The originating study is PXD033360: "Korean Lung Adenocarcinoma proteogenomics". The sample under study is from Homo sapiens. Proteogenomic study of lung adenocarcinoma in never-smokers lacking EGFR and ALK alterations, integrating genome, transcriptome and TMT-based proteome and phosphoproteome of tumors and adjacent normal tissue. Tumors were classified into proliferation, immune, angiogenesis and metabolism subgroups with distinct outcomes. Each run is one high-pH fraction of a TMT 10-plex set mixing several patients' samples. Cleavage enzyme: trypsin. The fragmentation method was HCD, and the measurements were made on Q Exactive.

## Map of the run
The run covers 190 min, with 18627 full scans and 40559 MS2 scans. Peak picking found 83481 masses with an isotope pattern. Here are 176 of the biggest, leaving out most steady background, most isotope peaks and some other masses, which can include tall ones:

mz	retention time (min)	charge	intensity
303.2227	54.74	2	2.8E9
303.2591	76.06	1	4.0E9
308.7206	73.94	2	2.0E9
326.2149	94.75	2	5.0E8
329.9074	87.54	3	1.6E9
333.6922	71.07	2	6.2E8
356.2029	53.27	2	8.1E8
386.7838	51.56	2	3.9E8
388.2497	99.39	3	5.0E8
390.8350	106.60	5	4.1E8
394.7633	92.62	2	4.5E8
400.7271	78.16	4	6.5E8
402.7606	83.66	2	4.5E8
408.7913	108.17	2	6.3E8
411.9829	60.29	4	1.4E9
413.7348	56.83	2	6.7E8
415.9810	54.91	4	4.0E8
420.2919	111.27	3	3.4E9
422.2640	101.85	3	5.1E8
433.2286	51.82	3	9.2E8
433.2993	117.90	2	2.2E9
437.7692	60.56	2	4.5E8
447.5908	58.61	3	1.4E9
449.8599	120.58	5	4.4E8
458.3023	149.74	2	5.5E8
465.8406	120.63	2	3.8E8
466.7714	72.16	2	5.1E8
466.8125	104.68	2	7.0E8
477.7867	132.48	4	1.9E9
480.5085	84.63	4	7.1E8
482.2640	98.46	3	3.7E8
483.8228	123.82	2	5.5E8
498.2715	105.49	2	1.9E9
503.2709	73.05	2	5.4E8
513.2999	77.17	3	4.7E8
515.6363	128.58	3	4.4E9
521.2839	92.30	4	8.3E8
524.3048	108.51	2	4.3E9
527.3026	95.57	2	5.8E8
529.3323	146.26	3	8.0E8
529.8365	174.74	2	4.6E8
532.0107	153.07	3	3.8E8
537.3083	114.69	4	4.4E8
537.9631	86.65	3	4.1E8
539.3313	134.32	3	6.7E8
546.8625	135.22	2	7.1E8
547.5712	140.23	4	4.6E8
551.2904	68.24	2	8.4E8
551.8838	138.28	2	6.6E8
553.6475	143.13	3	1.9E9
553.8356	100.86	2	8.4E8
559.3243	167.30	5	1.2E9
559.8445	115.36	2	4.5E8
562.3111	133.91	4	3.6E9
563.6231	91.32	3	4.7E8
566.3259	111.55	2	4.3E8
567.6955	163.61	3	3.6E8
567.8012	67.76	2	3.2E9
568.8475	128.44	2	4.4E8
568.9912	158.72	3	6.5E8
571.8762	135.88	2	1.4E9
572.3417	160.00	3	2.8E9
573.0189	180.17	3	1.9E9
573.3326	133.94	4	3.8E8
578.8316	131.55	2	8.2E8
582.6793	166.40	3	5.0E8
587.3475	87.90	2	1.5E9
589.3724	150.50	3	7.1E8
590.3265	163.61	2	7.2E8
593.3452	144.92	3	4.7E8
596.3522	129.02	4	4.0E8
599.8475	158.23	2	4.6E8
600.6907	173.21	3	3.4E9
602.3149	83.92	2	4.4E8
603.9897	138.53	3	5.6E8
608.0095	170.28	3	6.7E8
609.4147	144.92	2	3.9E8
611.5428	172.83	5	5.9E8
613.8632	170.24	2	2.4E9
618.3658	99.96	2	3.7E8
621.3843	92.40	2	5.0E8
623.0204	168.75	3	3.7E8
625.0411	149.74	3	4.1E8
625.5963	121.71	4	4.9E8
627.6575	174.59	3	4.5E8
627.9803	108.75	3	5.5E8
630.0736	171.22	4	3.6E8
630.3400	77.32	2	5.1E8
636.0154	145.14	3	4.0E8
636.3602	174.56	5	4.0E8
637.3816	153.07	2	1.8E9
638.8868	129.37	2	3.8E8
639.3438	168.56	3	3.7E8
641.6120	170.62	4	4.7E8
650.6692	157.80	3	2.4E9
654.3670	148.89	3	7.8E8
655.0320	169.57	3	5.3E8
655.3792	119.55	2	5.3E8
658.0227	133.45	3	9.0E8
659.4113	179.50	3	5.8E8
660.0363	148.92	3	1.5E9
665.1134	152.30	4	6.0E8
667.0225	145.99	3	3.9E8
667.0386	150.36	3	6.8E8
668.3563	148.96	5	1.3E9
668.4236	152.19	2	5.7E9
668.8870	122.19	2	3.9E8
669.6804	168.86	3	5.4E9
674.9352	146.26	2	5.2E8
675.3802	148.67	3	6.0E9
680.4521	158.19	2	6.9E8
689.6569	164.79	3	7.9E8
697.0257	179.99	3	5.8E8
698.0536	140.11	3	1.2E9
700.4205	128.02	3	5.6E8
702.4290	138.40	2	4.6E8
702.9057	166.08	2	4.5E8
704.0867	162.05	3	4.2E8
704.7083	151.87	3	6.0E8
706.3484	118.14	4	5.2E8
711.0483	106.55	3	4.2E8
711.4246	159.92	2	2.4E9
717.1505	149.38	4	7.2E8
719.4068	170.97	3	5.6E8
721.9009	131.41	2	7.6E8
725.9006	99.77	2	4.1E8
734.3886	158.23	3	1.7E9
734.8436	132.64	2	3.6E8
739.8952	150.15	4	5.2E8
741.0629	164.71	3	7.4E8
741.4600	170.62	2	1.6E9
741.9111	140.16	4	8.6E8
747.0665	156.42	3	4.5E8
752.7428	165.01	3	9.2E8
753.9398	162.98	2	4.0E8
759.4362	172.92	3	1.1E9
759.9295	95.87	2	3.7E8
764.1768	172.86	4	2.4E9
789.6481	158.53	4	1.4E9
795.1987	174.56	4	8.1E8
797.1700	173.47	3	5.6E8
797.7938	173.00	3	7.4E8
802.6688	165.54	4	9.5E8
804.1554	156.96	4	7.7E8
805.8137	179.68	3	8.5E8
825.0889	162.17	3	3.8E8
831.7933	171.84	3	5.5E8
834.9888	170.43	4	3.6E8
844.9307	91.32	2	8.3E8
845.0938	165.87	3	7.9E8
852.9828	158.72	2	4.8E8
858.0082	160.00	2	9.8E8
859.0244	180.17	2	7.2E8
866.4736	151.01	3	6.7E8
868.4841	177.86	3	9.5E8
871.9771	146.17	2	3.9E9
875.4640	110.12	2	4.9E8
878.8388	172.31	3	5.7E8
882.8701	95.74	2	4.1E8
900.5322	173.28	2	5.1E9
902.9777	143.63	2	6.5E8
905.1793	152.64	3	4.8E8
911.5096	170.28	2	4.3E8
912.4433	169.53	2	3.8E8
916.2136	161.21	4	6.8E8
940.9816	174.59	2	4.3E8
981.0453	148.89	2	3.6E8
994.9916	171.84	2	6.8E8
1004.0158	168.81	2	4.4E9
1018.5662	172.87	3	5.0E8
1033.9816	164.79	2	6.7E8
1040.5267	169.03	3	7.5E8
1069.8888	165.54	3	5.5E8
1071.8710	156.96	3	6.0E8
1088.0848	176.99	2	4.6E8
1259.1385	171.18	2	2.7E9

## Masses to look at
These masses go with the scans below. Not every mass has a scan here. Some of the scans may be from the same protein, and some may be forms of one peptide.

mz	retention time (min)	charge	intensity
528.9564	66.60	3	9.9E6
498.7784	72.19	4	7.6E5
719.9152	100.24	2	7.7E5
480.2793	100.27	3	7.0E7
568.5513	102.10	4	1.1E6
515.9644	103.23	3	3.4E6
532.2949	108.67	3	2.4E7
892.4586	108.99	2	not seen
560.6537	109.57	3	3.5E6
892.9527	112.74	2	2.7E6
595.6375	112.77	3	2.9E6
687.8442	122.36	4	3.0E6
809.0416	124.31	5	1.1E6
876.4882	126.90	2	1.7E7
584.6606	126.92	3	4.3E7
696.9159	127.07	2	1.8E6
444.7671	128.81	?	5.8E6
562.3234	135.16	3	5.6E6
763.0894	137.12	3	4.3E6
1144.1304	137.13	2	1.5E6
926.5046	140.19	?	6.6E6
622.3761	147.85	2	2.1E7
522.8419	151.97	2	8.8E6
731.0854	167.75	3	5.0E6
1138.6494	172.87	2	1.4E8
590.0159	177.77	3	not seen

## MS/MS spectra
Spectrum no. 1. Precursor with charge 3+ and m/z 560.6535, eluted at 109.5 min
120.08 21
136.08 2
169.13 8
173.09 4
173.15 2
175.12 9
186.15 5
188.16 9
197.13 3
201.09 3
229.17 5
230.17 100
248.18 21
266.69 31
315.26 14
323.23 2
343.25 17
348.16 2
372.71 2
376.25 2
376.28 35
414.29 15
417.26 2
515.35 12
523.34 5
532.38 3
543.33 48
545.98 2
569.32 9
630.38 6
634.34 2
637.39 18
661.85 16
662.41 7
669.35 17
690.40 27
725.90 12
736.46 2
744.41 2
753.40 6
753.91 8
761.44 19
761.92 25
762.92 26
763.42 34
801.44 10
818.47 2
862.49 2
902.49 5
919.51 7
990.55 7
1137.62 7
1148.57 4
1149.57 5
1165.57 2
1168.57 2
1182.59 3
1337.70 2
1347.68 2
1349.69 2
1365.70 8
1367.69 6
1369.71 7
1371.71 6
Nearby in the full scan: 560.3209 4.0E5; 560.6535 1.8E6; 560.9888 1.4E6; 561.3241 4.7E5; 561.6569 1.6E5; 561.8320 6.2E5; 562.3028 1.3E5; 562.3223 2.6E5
Candidate sequences:
1. [TMT6plex]-LAEFATGNDRK[TMT6plex] (high, 99%)
Assigned peaks: y1 (376.28), y2 (532.38), y2²⁺ (266.69), y5 (818.47), y7 (990.55), y8 (1137.62), y8²⁺ (569.32), y10 (1337.70), y10²⁺ (669.35), b1 (343.25), b2 (414.29), b3 (543.33), b4 (690.40), b5 (761.44), b6 (862.49), b7 (919.51), b9 (1148.57), y3-NH3 (630.38), y4-NH3 (744.41), y4-NH3²⁺ (372.71), y5-NH3 (801.44), y6-NH3 (902.49), a1 (315.26), a4 (662.41), internal-AT (173.09), internal-AE (201.09), internal-AEF (348.16), F immonium (120.08), intact tag (230.17), b9+i (1149.57)

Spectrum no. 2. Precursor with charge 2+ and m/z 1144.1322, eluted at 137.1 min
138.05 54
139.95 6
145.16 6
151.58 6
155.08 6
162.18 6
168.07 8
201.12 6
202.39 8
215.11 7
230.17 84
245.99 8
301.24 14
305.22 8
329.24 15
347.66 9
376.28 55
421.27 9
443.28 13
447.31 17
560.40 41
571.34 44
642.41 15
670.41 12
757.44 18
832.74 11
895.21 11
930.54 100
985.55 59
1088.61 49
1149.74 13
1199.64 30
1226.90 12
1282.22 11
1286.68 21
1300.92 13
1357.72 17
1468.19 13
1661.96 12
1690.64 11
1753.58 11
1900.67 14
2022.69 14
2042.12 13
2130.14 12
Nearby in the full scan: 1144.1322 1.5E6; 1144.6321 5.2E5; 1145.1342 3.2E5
Candidate sequences:
1. [TMT6plex]-VGGQVSVEVDSAPGTDLAK[TMT6plex] (high, 99%)
Assigned peaks: y1 (376.28), y2 (447.31), y3 (560.40), y7 (930.54), y9 (1088.61), b1 (329.24), b3 (443.28), b4 (571.34), b5 (670.41), b6 (757.44), b8 (985.55), b10 (1199.64), b11 (1286.68), b12 (1357.72), a1 (301.24), a5 (642.41), internal-PG (155.08), intact tag (230.17)

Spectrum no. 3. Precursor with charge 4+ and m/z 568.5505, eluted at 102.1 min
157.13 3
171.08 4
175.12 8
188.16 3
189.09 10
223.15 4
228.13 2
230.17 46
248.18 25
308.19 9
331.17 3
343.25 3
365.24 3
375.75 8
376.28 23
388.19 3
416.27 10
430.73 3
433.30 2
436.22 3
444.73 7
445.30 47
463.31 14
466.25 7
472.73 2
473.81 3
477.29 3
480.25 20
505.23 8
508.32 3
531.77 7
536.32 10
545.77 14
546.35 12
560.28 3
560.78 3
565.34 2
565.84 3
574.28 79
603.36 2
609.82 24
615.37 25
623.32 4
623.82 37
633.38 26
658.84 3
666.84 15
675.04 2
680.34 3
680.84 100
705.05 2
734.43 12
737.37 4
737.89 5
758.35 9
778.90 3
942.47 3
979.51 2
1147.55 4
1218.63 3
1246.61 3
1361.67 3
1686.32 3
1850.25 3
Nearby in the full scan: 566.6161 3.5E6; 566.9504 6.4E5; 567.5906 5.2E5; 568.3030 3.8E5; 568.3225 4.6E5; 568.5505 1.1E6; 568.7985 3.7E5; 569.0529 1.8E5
Candidate sequences:
1. [TMT6plex]-C[Carbamidomethyl]DRNLAMGVNLTSM[Oxidation]SK[TMT6plex] (fairly high, 90%)
Assigned peaks: y1 (376.28), y2 (463.31), b2 (505.23), b3²⁺ (331.17), b4²⁺ (388.19), b5²⁺ (444.73), b6²⁺ (480.25), b7²⁺ (545.77), b8 (1147.55), b8²⁺ (574.28), b9 (1246.61), b9²⁺ (623.82), b10²⁺ (680.84), b11²⁺ (737.37), y2-H2O (445.30), y2-H2O²⁺ (223.15), y3-CH4SO (546.35), y4-CH4SO (633.38), y5-CH4SO (734.43), b4-NH3 (758.35), b5-NH3²⁺ (436.22), b6-NH3 (942.47), b12-H2O²⁺ (778.90), a9 (1218.63), internal-TS-H2O (171.08), internal-TS (189.09), internal-NL (228.13), intact tag (230.17)

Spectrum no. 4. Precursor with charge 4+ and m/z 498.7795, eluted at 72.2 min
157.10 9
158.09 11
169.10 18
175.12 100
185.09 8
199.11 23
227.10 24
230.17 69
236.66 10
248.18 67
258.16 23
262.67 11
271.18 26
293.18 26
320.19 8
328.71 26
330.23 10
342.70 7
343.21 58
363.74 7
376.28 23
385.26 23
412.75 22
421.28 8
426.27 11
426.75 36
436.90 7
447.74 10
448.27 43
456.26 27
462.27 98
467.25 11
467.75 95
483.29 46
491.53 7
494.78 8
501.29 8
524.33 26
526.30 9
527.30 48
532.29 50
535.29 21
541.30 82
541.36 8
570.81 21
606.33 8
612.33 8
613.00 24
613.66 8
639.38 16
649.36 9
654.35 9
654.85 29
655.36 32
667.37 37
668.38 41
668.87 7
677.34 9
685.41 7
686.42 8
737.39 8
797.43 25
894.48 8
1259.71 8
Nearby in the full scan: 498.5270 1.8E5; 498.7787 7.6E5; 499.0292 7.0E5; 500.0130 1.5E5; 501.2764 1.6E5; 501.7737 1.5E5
Candidate sequences:
1. [TMT6plex]-GRGPSPAAASPEGSPLRR (fairly high, 90%)
Assigned peaks: y1 (175.12), y4 (541.36), y4²⁺ (271.18), y6 (685.41), y6²⁺ (343.21), y8²⁺ (456.26), y10²⁺ (535.29), y11²⁺ (570.81), y12²⁺ (606.33), y13²⁺ (654.85), y13³⁺ (436.90), b5²⁺ (342.70), b7²⁺ (426.75), b8²⁺ (462.27), b10²⁺ (541.30), b12²⁺ (654.35), y1-NH3 (158.09), y4-NH3 (524.33), y4-NH3²⁺ (262.67), y6-NH3 (668.38), y7-NH3 (797.43), y8-NH3 (894.48), y8-NH3²⁺ (447.74), b2-NH3 (426.27), b3-NH3 (483.29), b5-NH3 (667.37), b10-H2O²⁺ (532.29), internal-PS-CO (157.10), internal-PA (169.10), internal-PS (185.09), internal-PE-CO (199.11), internal-PE (227.10), intact tag (230.17), y13²⁺+i (655.36)

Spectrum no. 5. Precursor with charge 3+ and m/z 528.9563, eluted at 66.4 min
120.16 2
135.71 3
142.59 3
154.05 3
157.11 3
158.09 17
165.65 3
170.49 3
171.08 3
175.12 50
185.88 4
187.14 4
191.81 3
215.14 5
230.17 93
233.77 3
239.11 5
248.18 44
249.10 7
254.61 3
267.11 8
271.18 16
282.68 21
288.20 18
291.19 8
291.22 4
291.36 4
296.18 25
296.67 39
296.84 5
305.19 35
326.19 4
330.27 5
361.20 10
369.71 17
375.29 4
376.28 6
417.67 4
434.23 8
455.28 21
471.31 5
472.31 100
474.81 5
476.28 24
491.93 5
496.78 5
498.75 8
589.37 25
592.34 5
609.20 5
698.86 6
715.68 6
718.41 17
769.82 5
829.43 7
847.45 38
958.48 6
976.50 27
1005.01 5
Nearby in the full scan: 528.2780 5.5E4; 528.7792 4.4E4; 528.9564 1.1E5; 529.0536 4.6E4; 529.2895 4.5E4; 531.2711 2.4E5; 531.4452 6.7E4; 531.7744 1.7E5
Candidate sequences:
1. [TMT6plex]-KNHEEEISTLR (fairly high, 90%)
2. K[TMT6plex]NHEEEISTLR (very low, 10%)
Same sequence; the site is what is uncertain.
Assigned peaks, taking the likeliest candidate: y1 (175.12), y2 (288.20), y4 (476.28), y5 (589.37), y6 (718.41), y7 (847.45), y8 (976.50), b2 (472.31), b3²⁺ (305.19), b4²⁺ (369.71), b5²⁺ (434.23), b6²⁺ (498.75), y1-H2O (157.11), y1-NH3 (158.09), y2-NH3 (271.18), y8-H2O (958.48), b2-NH3 (455.28), b3-NH3 (592.34), b3-H2O²⁺ (296.18), b3-NH3²⁺ (296.67), b4-NH3²⁺ (361.20), a1 (330.27), internal-TL-CO (187.14), internal-TL (215.14), internal-HE-CO (239.11), internal-HE-H2O (249.10), internal-HE (267.11), intact tag (230.17)

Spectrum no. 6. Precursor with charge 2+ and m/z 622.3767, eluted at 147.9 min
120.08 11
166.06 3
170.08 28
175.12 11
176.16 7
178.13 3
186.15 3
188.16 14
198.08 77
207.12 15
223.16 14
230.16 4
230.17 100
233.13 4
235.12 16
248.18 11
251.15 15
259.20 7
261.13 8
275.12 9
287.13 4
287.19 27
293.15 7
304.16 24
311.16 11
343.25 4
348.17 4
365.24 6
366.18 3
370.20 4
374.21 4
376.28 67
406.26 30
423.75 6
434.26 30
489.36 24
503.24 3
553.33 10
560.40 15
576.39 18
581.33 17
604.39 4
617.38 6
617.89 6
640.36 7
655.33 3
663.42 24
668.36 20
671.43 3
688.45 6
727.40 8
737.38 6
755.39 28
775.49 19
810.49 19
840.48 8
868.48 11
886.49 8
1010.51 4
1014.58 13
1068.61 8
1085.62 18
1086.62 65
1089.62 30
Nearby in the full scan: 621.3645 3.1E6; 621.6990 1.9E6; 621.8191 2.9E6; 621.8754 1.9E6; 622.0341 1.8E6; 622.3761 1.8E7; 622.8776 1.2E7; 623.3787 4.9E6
Candidate sequences:
1. [TMT6plex]-GFFSSLK[TMT6plex] (high, 99%)
Assigned peaks: y1 (376.28), y2 (489.36), y3 (576.39), y4 (663.42), y5 (810.49), b1 (287.19), b2 (434.26), b3 (581.33), b4 (668.36), b5 (755.39), b6 (868.48), b5-H2O (737.38), a1 (259.20), a2 (406.26), a3 (553.33), a4 (640.36), a5 (727.40), a6 (840.48), F immonium (120.08), intact tag (230.17)

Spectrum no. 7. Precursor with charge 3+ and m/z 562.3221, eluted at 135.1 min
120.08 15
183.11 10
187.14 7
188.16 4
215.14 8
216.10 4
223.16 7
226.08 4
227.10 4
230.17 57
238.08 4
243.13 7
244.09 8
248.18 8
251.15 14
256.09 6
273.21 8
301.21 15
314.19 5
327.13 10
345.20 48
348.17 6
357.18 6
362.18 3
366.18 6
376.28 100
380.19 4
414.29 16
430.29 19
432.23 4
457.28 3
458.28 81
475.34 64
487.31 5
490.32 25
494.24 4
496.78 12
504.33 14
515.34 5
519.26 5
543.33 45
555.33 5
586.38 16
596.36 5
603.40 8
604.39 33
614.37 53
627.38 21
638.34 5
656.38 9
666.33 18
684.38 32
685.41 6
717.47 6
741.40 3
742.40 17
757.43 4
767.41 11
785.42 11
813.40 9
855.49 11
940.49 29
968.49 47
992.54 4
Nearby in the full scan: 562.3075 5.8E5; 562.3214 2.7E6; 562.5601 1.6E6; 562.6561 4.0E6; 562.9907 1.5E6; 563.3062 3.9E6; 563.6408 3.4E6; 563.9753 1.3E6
Candidate sequences:
1. [TMT6plex]-ALEAAN[Ammonia-loss]GELEVK[TMT6plex] (medium, 70%)
Assigned peaks: y1 (376.28), y2 (475.34), y3 (604.39), y4 (717.47), b1 (301.21), b2 (414.29), b3 (543.33), b4 (614.37), b5 (685.41), b8 (968.49), y3-H2O (586.38), b4-H2O (596.36), a1 (273.21), a3 (515.34), a8 (940.49), internal-LE-CO (215.14), internal-AN[Ammonia-loss]G (226.08), internal-LE (243.13), intact tag (230.17)

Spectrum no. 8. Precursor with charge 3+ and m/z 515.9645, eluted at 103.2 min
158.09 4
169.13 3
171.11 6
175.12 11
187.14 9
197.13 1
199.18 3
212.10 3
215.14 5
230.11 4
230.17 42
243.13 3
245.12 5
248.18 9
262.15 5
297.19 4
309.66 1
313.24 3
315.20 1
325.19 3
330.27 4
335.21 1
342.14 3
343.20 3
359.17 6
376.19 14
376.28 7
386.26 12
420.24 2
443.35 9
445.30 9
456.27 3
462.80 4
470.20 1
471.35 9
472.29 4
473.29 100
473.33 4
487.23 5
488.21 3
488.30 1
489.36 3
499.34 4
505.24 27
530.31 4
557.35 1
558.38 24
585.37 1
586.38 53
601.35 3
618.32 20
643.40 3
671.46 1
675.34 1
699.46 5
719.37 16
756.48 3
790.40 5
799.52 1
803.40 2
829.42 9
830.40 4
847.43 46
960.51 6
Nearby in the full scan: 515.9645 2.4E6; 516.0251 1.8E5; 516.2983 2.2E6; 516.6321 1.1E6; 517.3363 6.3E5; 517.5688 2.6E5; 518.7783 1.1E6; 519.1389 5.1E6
Candidate sequences:
1. DK[TMT6plex]ILGATIENSR (high, 99%)
Assigned peaks: y1 (175.12), y2 (262.15), y3 (376.19), y4 (505.24), y5 (618.32), y5²⁺ (309.66), y6 (719.37), y7 (790.40), y8 (847.43), y9 (960.51), b2 (473.29), b3 (586.38), b4 (699.46), b5 (756.48), y1-NH3 (158.09), y2-NH3 (245.12), y3-NH3 (359.17), y4-H2O (487.23), y4-NH3 (488.21), y8-H2O (829.42), y8-NH3 (830.40), b2-NH3 (456.27), a2 (445.30), a3 (558.38), a4 (671.46), internal-LG (171.11), internal-TI-CO (187.14), internal-TI-H2O (197.13), internal-GAT-H2O (212.10), internal-TI (215.14), internal-GAT (230.11), internal-IE (243.13), internal-LGAT (343.20), internal-K[TMT6plex]I-CO (443.35), internal-K[TMT6plex]I (471.35), intact tag (230.17)

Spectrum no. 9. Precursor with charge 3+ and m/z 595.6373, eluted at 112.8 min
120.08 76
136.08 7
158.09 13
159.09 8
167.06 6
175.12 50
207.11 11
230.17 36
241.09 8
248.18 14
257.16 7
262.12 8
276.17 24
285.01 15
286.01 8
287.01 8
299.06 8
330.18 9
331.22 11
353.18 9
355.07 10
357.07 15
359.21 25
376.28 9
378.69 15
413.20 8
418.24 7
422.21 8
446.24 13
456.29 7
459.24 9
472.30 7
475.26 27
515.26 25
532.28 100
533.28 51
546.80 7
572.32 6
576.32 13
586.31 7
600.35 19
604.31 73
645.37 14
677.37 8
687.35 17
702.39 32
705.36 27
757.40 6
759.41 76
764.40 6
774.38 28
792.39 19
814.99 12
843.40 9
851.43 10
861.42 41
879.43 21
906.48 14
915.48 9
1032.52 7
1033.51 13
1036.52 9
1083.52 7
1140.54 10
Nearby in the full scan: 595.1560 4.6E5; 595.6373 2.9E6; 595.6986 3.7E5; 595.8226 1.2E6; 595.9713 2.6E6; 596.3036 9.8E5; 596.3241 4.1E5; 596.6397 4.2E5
Candidate sequences:
1. [TMT6plex]-Q[Deamidated]SSATSSFGGLGGGSVR (high, 99%)
Assigned peaks: y1 (175.12), y4 (418.24), y5 (475.26), y6 (532.28), y7 (645.37), y8 (702.39), y9 (759.41), y10 (906.48), b1 (359.21), b2 (446.24), b3 (533.28), b4 (604.31), b5 (705.36), b6 (792.39), b7 (879.43), b9 (1083.52), b10 (1140.54), y1-NH3 (158.09), y2-NH3 (257.16), b3-H2O (515.26), b4-H2O (586.31), b5-H2O (687.35), b6-H2O (774.38), b7-H2O (861.42), a1 (331.22), a4 (576.32), a5 (677.37), a6 (764.40), a7 (851.43), internal-FGG (262.12), F immonium (120.08), intact tag (230.17)

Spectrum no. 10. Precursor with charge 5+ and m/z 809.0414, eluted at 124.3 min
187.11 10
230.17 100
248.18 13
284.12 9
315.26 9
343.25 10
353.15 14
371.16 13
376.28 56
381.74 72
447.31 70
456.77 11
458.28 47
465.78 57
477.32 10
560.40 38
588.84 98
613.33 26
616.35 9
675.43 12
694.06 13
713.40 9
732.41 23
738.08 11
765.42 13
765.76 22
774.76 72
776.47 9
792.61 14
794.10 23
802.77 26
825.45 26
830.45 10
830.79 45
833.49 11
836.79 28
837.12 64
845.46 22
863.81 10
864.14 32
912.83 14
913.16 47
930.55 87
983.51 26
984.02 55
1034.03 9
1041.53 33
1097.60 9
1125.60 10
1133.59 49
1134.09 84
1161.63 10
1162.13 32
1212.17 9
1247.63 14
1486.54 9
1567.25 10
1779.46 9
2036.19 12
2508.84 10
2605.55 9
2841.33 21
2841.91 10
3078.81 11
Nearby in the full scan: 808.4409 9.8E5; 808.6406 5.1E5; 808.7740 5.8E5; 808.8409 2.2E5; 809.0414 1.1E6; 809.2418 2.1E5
Candidate sequences:
1. [TMT6plex]-K[TMT6plex]NHEEEISTLRGQVGGQVSVEVDSAPGTDLAK[TMT6plex] at M+3 (fairly high, 85%)
Assigned peaks: y1 (376.28), y2 (447.31), y3 (560.40), y4 (675.43), y5 (776.47), y6 (833.49), y7 (930.55), y7²⁺ (465.78), b6²⁺ (613.33), b8²⁺ (713.40), b14³⁺ (694.06), b16²⁺ (1097.60), b17²⁺ (1161.63), b17³⁺ (774.76), b19³⁺ (836.79), b21³⁺ (912.83), y7-H2O²⁺ (456.77), internal-DSAP (371.16), intact tag (230.17), b19³⁺+i (837.12), b21³⁺+i (913.16), b17²⁺+i (1162.13)

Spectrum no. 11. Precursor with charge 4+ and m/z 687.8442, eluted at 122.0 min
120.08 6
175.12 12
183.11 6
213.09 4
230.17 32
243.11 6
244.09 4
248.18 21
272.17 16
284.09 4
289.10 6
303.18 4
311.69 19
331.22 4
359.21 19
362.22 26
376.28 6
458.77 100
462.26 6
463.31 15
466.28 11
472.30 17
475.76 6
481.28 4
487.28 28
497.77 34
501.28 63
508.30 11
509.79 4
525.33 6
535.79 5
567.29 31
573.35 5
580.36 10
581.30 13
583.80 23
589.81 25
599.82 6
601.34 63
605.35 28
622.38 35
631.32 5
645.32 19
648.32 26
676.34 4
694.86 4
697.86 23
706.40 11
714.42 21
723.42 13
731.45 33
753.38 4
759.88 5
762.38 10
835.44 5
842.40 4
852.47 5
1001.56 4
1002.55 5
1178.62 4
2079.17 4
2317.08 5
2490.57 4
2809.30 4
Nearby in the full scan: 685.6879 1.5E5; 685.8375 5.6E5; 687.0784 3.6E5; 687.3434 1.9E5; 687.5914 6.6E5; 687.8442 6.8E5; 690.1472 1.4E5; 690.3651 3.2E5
Candidate sequences:
1. [TMT6plex]-ELELM[Oxidation]FGC[Carbamidomethyl]QVEGDAAETPPRPR at M+1 (medium, 75%)
2. [TMT6plex]-ELELM[Oxidation]FGC[Carbamidomethyl]Q[Deamidated]VEGDAAETPPRPR (very low, 15%)
A deamidated peptide is hard to tell from a heavier isotope of the unmodified one.
Assigned peaks, taking the likeliest candidate: y1 (175.12), y2 (272.17), y4 (525.33), y5 (622.38), y5²⁺ (311.69), y6 (723.42), y6²⁺ (362.22), y7 (852.47), y8²⁺ (462.26), y9²⁺ (497.77), y11²⁺ (583.80), y12²⁺ (648.32), y13²⁺ (697.86), b1 (359.21), b2 (472.30), b3 (601.34), b4 (714.42), y4-NH3 (508.30), y5-NH3 (605.35), y5-NH3²⁺ (303.18), y6-NH3 (706.40), y7-NH3 (835.44), y14-NH3²⁺ (753.38), b7-CH4SO (1001.56), a1 (331.22), a3 (573.35), internal-GDA (244.09), internal-C[Carbamidomethyl]Q (289.10), F immonium (120.08), intact tag (230.17), b7-CH4SO+i (1002.55)

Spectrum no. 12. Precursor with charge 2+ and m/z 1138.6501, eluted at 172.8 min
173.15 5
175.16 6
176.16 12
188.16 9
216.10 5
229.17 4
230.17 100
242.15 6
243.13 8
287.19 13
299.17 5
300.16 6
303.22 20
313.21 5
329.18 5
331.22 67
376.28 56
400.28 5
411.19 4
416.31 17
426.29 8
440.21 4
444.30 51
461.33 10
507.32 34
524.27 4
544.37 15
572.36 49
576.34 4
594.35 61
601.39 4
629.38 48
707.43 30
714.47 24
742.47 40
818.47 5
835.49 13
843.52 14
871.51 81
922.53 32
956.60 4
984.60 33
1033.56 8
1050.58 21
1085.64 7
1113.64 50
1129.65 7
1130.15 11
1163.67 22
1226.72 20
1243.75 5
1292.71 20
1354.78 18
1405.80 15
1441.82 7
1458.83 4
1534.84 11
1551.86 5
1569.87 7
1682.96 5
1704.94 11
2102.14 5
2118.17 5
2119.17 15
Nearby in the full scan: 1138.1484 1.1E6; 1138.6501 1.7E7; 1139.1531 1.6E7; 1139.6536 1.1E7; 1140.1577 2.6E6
Candidate sequences:
1. [TMT6plex]-TLQGLEIELQSQLSMK[TMT6plex] (low, 60%)
2. [TMT6plex]-TIQGLEIELQSQLSMK[TMT6plex] (low, 40%)
The I/L forms fit the peaks equally well.
Assigned peaks, taking the likeliest candidate: y1 (376.28), y2 (507.32), y3 (594.35), y4 (707.43), y5 (835.49), y6 (922.53), y7 (1050.58), y8 (1163.67), y9 (1292.71), y10 (1405.80), y11 (1534.84), y13 (1704.94), b1 (331.22), b2 (444.30), b3 (572.36), b4 (629.38), b5 (742.47), b6 (871.51), b7 (984.60), b8 (1113.64), b9 (1226.72), b10 (1354.78), b11 (1441.82), b12 (1569.87), b13 (1682.96), y3-H2O (576.34), y5-NH3 (818.47), y7-NH3 (1033.56), b2-H2O (426.29), b12-H2O (1551.86), a1 (303.22), a2 (416.31), a3 (544.37), a4 (601.39), a5 (714.47), a6 (843.52), a7 (956.60), a8 (1085.64), prec-H2O²⁺ (1129.65), prec-NH3²⁺ (1130.15), internal-QS (216.10), internal-LQ (242.15), internal-LE (243.13), internal-LQG (299.17), internal-GLE (300.16), internal-LQS (329.18), intact tag (230.17)

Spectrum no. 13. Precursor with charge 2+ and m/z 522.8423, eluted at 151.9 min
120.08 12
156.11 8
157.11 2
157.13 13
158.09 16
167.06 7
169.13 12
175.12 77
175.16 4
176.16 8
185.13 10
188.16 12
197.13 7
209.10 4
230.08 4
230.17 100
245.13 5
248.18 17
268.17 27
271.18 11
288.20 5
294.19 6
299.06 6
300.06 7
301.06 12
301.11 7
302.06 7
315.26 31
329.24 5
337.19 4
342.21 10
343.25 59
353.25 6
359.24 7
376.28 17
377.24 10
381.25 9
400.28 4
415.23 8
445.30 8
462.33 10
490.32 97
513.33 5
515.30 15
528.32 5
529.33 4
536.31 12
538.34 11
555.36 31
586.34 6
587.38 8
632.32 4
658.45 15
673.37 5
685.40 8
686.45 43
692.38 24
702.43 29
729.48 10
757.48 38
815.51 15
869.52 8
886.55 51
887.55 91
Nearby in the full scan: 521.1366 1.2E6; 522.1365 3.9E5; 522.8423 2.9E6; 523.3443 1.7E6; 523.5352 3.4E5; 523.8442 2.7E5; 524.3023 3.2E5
Candidate sequences:
1. [TMT6plex]-LFPVAIR (high, 99%)
Assigned peaks: y1 (175.12), y2 (288.20), y3 (359.24), y5 (555.36), y6 (702.43), b1 (343.25), b2 (490.32), b3 (587.38), b4 (686.45), b5 (757.48), y1-H2O (157.11), y1-NH3 (158.09), y2-NH3 (271.18), y3-NH3 (342.21), y5-NH3 (538.34), y6-NH3 (685.40), a1 (315.26), a2 (462.33), a4 (658.45), a5 (729.48), internal-AI-CO (157.13), internal-PV-CO (169.13), internal-AI (185.13), internal-PV (197.13), internal-FP (245.13), internal-PVA (268.17), internal-PVAI (381.25), internal-FPVA (415.23), F immonium (120.08), intact tag (230.17)

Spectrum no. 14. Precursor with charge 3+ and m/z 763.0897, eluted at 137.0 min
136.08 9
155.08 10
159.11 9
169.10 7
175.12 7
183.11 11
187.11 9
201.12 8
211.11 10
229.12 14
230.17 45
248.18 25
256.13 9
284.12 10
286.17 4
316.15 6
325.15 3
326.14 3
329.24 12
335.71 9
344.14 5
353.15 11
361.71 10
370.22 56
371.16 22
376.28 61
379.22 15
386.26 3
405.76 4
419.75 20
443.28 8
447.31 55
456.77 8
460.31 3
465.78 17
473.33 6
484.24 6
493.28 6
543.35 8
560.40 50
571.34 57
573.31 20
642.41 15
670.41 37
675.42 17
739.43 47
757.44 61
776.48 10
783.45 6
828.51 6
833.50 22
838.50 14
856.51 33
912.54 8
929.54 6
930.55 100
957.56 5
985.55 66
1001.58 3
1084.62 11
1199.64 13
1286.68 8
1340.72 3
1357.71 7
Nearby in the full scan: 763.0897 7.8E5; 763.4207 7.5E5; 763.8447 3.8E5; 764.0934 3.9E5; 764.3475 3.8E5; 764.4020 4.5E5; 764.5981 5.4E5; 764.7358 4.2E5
The same neutral mass as scan 2, in a different charge state and at about the same time. Recurring here: scan 2's b8, b10, b11, b12, y1, y2, y3 and y7.
Candidate sequences:
1. [TMT6plex]-VGGQVSVEVDSAPGTDLAK[TMT6plex] (high, 99%)
Assigned peaks: y1 (376.28), y2 (447.31), y3 (560.40), y4 (675.42), y6 (833.50), y7 (930.55), y7²⁺ (465.78), y8 (1001.58), b1 (329.24), b2 (386.26), b3 (443.28), b4 (571.34), b5 (670.41), b6 (757.44), b7 (856.51), b8 (985.55), b9 (1084.62), b10 (1199.64), b11 (1286.68), b12 (1357.71), y7-H2O (912.54), y7-H2O²⁺ (456.77), b6-H2O (739.43), b7-H2O (838.50), a4 (543.35), a5 (642.41), a7 (828.51), a8 (957.56), internal-PG (155.08), internal-VS-CO (159.11), internal-AP (169.10), internal-VS (187.11), internal-VE-CO (201.12), internal-VE-H2O (211.11), internal-VE (229.12), internal-SAP (256.13), internal-VSV (286.17), internal-SVE (316.15), internal-EVD-H2O (326.14), internal-EVD (344.14), internal-DSAP (371.16), internal-PGTDL (484.24), intact tag (230.17)

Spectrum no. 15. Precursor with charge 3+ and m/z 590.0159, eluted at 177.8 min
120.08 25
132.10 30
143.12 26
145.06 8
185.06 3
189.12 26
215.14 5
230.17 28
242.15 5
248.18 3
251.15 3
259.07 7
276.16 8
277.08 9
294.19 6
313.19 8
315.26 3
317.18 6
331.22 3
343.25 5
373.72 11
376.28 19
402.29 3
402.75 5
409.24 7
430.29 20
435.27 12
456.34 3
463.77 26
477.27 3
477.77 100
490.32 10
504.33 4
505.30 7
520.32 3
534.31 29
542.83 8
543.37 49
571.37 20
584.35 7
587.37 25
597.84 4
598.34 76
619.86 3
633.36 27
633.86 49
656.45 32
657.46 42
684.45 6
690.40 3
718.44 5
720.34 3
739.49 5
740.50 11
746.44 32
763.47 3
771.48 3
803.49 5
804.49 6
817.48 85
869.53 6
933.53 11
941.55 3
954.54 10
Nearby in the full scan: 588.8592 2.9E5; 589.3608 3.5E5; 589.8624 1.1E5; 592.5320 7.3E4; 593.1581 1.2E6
Candidate sequences:
1. [TMT6plex]-FGAQLAHIQALISGI (high, 99%)
Assigned peaks: y1 (132.10), y2 (189.12), y3 (276.16), b3 (505.30), b4 (633.36), b5 (746.44), b6 (817.48), b7 (954.54), b7²⁺ (477.77), b8²⁺ (534.31), b9²⁺ (598.34), b10²⁺ (633.86), b11²⁺ (690.40), a5 (718.44), internal-SG (145.06), internal-QL (242.15), internal-HI (251.15), internal-AQL (313.19), internal-LAHI (435.27), F immonium (120.08), intact tag (230.17)

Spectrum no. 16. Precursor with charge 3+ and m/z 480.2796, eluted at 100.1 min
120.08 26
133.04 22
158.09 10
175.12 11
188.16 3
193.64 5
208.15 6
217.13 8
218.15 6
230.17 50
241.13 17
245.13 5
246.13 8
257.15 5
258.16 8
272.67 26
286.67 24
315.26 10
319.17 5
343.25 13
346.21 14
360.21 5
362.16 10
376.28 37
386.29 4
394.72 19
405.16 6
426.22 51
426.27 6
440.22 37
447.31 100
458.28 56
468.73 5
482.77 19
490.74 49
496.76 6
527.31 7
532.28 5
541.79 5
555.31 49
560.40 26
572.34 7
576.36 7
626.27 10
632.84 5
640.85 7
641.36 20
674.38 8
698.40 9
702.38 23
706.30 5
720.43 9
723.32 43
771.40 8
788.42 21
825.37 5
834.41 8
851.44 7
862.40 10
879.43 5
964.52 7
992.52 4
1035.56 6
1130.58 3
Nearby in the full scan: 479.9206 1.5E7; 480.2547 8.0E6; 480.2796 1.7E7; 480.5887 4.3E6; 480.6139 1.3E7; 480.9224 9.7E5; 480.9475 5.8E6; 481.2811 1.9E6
Candidate sequences:
1. [TMT6plex]-RGEFC[Carbamidomethyl]IAK[TMT6plex] (high, 99%)
Assigned peaks: y1 (376.28), y2 (447.31), y3 (560.40), y4 (720.43), b1²⁺ (193.64), b3 (572.34), b3²⁺ (286.67), b4²⁺ (360.21), b5 (879.43), b5²⁺ (440.22), b6 (992.52), b6²⁺ (496.76), b7²⁺ (532.28), b2-NH3 (426.27), b3-NH3 (555.31), b4-NH3 (702.38), b5-NH3 (862.40), a5 (851.44), a6 (964.52), F immonium (120.08), C(cam) immonium (133.04), intact tag (230.17)

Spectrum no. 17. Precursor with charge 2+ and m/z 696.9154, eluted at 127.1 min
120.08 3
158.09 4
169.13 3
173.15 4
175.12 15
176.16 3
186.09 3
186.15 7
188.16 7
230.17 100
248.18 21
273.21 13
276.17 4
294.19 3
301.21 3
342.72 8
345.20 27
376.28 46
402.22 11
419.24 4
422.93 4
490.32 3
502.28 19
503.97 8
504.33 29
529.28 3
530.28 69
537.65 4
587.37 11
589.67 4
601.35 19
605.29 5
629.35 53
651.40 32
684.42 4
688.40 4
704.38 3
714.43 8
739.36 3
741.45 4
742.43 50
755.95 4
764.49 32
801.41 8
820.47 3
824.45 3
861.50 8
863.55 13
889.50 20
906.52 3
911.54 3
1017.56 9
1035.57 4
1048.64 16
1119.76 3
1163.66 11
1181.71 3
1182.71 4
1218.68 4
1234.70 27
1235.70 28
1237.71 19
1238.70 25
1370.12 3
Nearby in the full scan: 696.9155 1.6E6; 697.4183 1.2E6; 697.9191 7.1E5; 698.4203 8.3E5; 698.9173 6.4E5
Candidate sequences:
1. [TMT6plex]-DGQVLFQK[TMT6plex] (high, 99%)
Assigned peaks: y1 (376.28), y2 (504.33), y3 (651.40), y4 (764.49), y5 (863.55), y7 (1048.64), b1 (345.20), b2 (402.22), b3 (530.28), b4 (629.35), b5 (742.43), b6 (889.50), b7 (1017.56), a3 (502.28), a4 (601.35), a5 (714.43), a6 (861.50), prec-NH3²⁺ (688.40), internal-GQ-CO (158.09), internal-GQ (186.09), F immonium (120.08), intact tag (230.17)

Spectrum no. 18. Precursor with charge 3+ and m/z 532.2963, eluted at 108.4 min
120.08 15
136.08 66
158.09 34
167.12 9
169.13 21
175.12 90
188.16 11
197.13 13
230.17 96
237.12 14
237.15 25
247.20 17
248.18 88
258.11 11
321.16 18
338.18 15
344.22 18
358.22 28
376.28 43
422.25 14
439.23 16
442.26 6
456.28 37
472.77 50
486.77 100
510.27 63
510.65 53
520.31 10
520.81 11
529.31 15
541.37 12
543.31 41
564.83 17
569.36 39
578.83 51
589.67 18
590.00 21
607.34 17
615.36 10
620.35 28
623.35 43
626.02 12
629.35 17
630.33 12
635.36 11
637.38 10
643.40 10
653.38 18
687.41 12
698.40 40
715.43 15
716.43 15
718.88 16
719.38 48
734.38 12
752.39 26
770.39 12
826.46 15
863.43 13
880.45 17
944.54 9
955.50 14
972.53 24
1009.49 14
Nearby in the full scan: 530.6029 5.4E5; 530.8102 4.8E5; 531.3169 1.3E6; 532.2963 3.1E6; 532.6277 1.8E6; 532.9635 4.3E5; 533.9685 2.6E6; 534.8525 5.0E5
Candidate sequences:
1. [TMT6plex]-SRLEQEIATYR (high, 99%)
Assigned peaks: y1 (175.12), y2 (338.18), y3 (439.23), y4 (510.27), y5 (623.35), y6 (752.39), y7 (880.45), y8 (1009.49), b2²⁺ (237.15), b4 (715.43), b4²⁺ (358.22), b5²⁺ (422.25), b6 (972.53), b6²⁺ (486.77), b7²⁺ (543.31), b8²⁺ (578.83), b9²⁺ (629.35), y1-NH3 (158.09), y2-NH3 (321.16), y6-H2O (734.38), y7-NH3 (863.43), b2-NH3 (456.28), b3-NH3 (569.36), b4-NH3 (698.40), b5-NH3 (826.46), b6-NH3 (955.50), b9-H2O²⁺ (620.35), a6 (944.54), internal-EQ (258.11), Y immonium (136.08), intact tag (230.17)

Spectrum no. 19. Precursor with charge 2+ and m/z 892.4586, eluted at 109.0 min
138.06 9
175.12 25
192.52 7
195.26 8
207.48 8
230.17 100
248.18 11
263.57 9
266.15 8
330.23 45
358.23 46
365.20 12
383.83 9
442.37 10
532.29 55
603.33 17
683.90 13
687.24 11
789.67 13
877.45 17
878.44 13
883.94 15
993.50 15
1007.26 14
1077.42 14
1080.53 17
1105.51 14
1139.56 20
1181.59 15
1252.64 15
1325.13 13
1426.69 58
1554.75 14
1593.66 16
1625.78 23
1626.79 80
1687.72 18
Against scan 9, the neutral mass is about 0.99 Da lighter. Shared peaks include that scan's y1. Moved by the same mass: that scan's b1 to 358.23, b3 to 532.29, b4 to 603.33, b7 to 878.44, b10 to 1139.56.
Candidate sequences:
1. [TMT6plex]-QSSATSSFGGLGGGSVR (high, 99%)
Assigned peaks: y1 (175.12), y11 (993.50), y12 (1080.53), y13 (1181.59), y16 (1426.69), b1 (358.23), b3 (532.29), b4 (603.33), b7 (878.44), b10 (1139.56), b11 (1252.64), a1 (330.23), prec-NH3²⁺ (883.94), intact tag (230.17)

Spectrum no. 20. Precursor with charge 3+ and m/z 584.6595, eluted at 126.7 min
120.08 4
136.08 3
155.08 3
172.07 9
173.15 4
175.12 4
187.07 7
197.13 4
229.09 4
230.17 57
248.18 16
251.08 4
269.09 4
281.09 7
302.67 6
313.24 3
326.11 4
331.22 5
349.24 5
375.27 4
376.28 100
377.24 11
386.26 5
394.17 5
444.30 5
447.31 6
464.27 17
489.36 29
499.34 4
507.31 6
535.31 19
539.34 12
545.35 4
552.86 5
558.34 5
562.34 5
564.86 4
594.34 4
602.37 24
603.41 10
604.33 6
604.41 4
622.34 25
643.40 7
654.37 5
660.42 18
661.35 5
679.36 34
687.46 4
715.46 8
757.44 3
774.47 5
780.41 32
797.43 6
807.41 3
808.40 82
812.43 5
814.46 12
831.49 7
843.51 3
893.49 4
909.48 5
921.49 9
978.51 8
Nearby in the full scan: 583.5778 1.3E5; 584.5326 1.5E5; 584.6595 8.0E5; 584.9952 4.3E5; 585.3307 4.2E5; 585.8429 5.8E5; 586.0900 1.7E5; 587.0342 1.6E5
Candidate sequences:
1. [TMT6plex]-FSASGELGNGNIK[TMT6plex] (high, 99%)
Assigned peaks: y1 (376.28), y2 (489.36), y4 (660.42), y5 (774.47), y6 (831.49), b1 (377.24), b2 (464.27), b3 (535.31), b4 (622.34), b5 (679.36), b6 (808.40), b7 (921.49), b8 (978.51), y4-NH3 (643.40), y5-NH3 (757.44), y6-NH3 (814.46), b4-H2O (604.33), b5-H2O (661.35), a1 (349.24), a3 (507.31), a4 (594.34), a6 (780.41), a7 (893.49), internal-GN (172.07), internal-GE (187.07), internal-GNG (229.09), F immonium (120.08), intact tag (230.17)

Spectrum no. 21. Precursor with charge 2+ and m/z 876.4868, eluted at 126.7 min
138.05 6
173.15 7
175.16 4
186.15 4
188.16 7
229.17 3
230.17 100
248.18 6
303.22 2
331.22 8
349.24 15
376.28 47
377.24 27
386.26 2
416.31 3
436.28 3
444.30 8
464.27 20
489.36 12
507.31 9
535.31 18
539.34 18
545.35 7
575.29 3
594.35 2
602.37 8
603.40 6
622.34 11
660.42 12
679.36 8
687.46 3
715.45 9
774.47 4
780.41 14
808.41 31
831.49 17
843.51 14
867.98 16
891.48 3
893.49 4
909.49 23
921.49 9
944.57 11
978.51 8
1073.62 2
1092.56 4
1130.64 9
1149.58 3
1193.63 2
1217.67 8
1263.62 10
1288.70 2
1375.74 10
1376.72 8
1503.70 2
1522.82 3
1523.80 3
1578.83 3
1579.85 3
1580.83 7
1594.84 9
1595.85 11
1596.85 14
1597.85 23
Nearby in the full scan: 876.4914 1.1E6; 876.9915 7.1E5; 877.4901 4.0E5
Same neutral mass as scan 20, at another charge and at about the same time. The peaks in common include that scan's b6, b7, b8, y1, y2, y4, y5 and y6.
Candidate sequences:
1. [TMT6plex]-FSASGELGNGNIK[TMT6plex] (high, 99%)
Assigned peaks: y1 (376.28), y2 (489.36), y3 (603.40), y4 (660.42), y5 (774.47), y6 (831.49), y7 (944.57), y8 (1073.62), y9 (1130.64), y10 (1217.67), y11 (1288.70), y12 (1375.74), b1 (377.24), b2 (464.27), b3 (535.31), b4 (622.34), b5 (679.36), b6 (808.41), b7 (921.49), b8 (978.51), b9 (1092.56), b10 (1149.58), b11 (1263.62), a1 (349.24), a2 (436.28), a3 (507.31), a4 (594.35), a6 (780.41), a7 (893.49), prec-NH3²⁺ (867.98), intact tag (230.17)

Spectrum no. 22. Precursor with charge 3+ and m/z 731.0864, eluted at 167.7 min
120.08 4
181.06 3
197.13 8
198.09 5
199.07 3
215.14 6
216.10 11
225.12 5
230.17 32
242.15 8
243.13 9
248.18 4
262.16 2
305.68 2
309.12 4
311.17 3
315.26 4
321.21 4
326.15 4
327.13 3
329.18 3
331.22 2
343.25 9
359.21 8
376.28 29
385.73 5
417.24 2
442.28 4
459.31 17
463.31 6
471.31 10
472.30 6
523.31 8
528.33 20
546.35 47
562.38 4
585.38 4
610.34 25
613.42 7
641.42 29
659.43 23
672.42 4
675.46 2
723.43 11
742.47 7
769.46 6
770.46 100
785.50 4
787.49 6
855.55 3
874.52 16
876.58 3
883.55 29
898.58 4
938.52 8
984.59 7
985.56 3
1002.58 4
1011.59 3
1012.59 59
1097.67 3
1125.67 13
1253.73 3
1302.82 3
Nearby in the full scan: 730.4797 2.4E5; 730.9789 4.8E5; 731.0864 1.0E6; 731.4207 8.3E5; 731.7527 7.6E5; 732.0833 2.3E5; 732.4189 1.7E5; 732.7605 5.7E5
Candidate sequences:
1. [TMT6plex]-LQGLEIELQSQLSM[Oxidation]K[TMT6plex] (medium, 70%)
2. [TMT6plex]-IQGLEIELQSQLSM[Oxidation]K[TMT6plex] (very low, 25%)
The I/L forms fit the peaks equally well.
Assigned peaks, taking the likeliest candidate: y1 (376.28), y2 (523.31), y2²⁺ (262.16), y3 (610.34), y3²⁺ (305.68), y4 (723.43), y6 (938.52), b1 (343.25), b2 (471.31), b3 (528.33), b4 (641.42), b5 (770.46), b6 (883.55), b7 (1012.59), b8 (1125.67), b9 (1253.73), y2-CH4SO (459.31), y3-CH4SO (546.35), y4-CH4SO (659.43), y5-CH4SO (787.49), y5-H2O²⁺ (417.24), y6-CH4SO (874.52), y7-CH4SO (1002.58), a1 (315.26), a4 (613.42), a5 (742.47), a6 (855.55), a7 (984.59), a8 (1097.67), internal-QS-H2O (198.09), internal-LE-CO (215.14), internal-QS (216.10), internal-LE-H2O (225.12), internal-LQ (242.15), internal-LE (243.13), internal-LQS-H2O (311.17), internal-LQS (329.18), intact tag (230.17)

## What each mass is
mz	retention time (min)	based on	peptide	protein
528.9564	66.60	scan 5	[TMT6plex]-KNHEEEISTLR (site uncertain)	KRT19 (or a close relative)
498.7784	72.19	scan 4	[TMT6plex]-GRGPSPAAASPEGSPLRR	GMIP
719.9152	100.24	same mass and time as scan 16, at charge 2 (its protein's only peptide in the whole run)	[TMT6plex]-RGEFC[Carbamidomethyl]IAK[TMT6plex]	SND1 (rests on one peptide)
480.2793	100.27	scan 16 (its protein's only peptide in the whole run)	[TMT6plex]-RGEFC[Carbamidomethyl]IAK[TMT6plex]	SND1 (rests on one peptide)
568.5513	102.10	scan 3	[TMT6plex]-C[Carbamidomethyl]DRNLAMGVNLTSM[Oxidation]SK[TMT6plex]	PCNA
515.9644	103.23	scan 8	DK[TMT6plex]ILGATIENSR	KRT19 (or a close relative)
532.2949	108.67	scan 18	[TMT6plex]-SRLEQEIATYR	KRT19 (or a close relative)
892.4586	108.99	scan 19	[TMT6plex]-QSSATSSFGGLGGGSVR	KRT19 (or a close relative)
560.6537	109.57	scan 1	[TMT6plex]-LAEFATGNDRK[TMT6plex]	YWHAE
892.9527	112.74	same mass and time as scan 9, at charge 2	[TMT6plex]-Q[Deamidated]SSATSSFGGLGGGSVR	KRT19 (or a close relative)
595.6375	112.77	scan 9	[TMT6plex]-Q[Deamidated]SSATSSFGGLGGGSVR	KRT19 (or a close relative)
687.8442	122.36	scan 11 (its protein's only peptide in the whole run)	[TMT6plex]-ELELM[Oxidation]FGC[Carbamidomethyl]QVEGDAAETPPRPR at M+1 (uncertain)	MAP2K1 (rests on one peptide)
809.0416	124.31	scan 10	[TMT6plex]-K[TMT6plex]NHEEEISTLRGQVGGQVSVEVDSAPGTDLAK[TMT6plex] at M+3	KRT19 (or a close relative)
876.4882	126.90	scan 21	[TMT6plex]-FSASGELGNGNIK[TMT6plex]	PCNA
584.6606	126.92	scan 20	[TMT6plex]-FSASGELGNGNIK[TMT6plex]	PCNA
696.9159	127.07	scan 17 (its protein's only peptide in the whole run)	[TMT6plex]-DGQVLFQK[TMT6plex]	RASSF5 (rests on one peptide)
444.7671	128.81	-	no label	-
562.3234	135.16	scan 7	[TMT6plex]-ALEAAN[Ammonia-loss]GELEVK[TMT6plex] (uncertain)	KRT19 (or a close relative), if the peptide is right
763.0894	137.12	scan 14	[TMT6plex]-VGGQVSVEVDSAPGTDLAK[TMT6plex]	KRT19 (or a close relative)
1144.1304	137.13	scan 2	[TMT6plex]-VGGQVSVEVDSAPGTDLAK[TMT6plex]	KRT19 (or a close relative)
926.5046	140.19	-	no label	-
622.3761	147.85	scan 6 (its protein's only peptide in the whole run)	[TMT6plex]-GFFSSLK[TMT6plex]	ERAP1 (rests on one peptide)
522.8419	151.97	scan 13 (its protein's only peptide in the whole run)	[TMT6plex]-LFPVAIR	CYP3A5 (rests on one peptide)
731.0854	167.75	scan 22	[TMT6plex]-LQGLEIELQSQLSM[Oxidation]K[TMT6plex] (I or L uncertain)	KRT19 (or a close relative)
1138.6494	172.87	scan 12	[TMT6plex]-TLQGLEIELQSQLSMK[TMT6plex] (I or L uncertain)	KRT19 (or a close relative)
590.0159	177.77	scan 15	[TMT6plex]-FGAQLAHIQALISGI	KRT19 (or a close relative)

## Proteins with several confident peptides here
- Scans 2, 5, 8, 9, 10, 12, 14, 15, 18, 19 and 22: 9 peptides of Keratin, type I cytoskeletal 19 (KRT19, P08727). These scans cover residues 8-24, 139-150, 216-247, 302-317, 331-345 and 371-381 of its 400 residues. 2 of the peptides could also come from a close relative. Scan 7 may belong here too.
- Scans 3, 20 and 21: 2 peptides of Proliferating cell nuclear antigen (PCNA, P12004). These scans cover residues 62-77 and 169-181 of its 261 residues.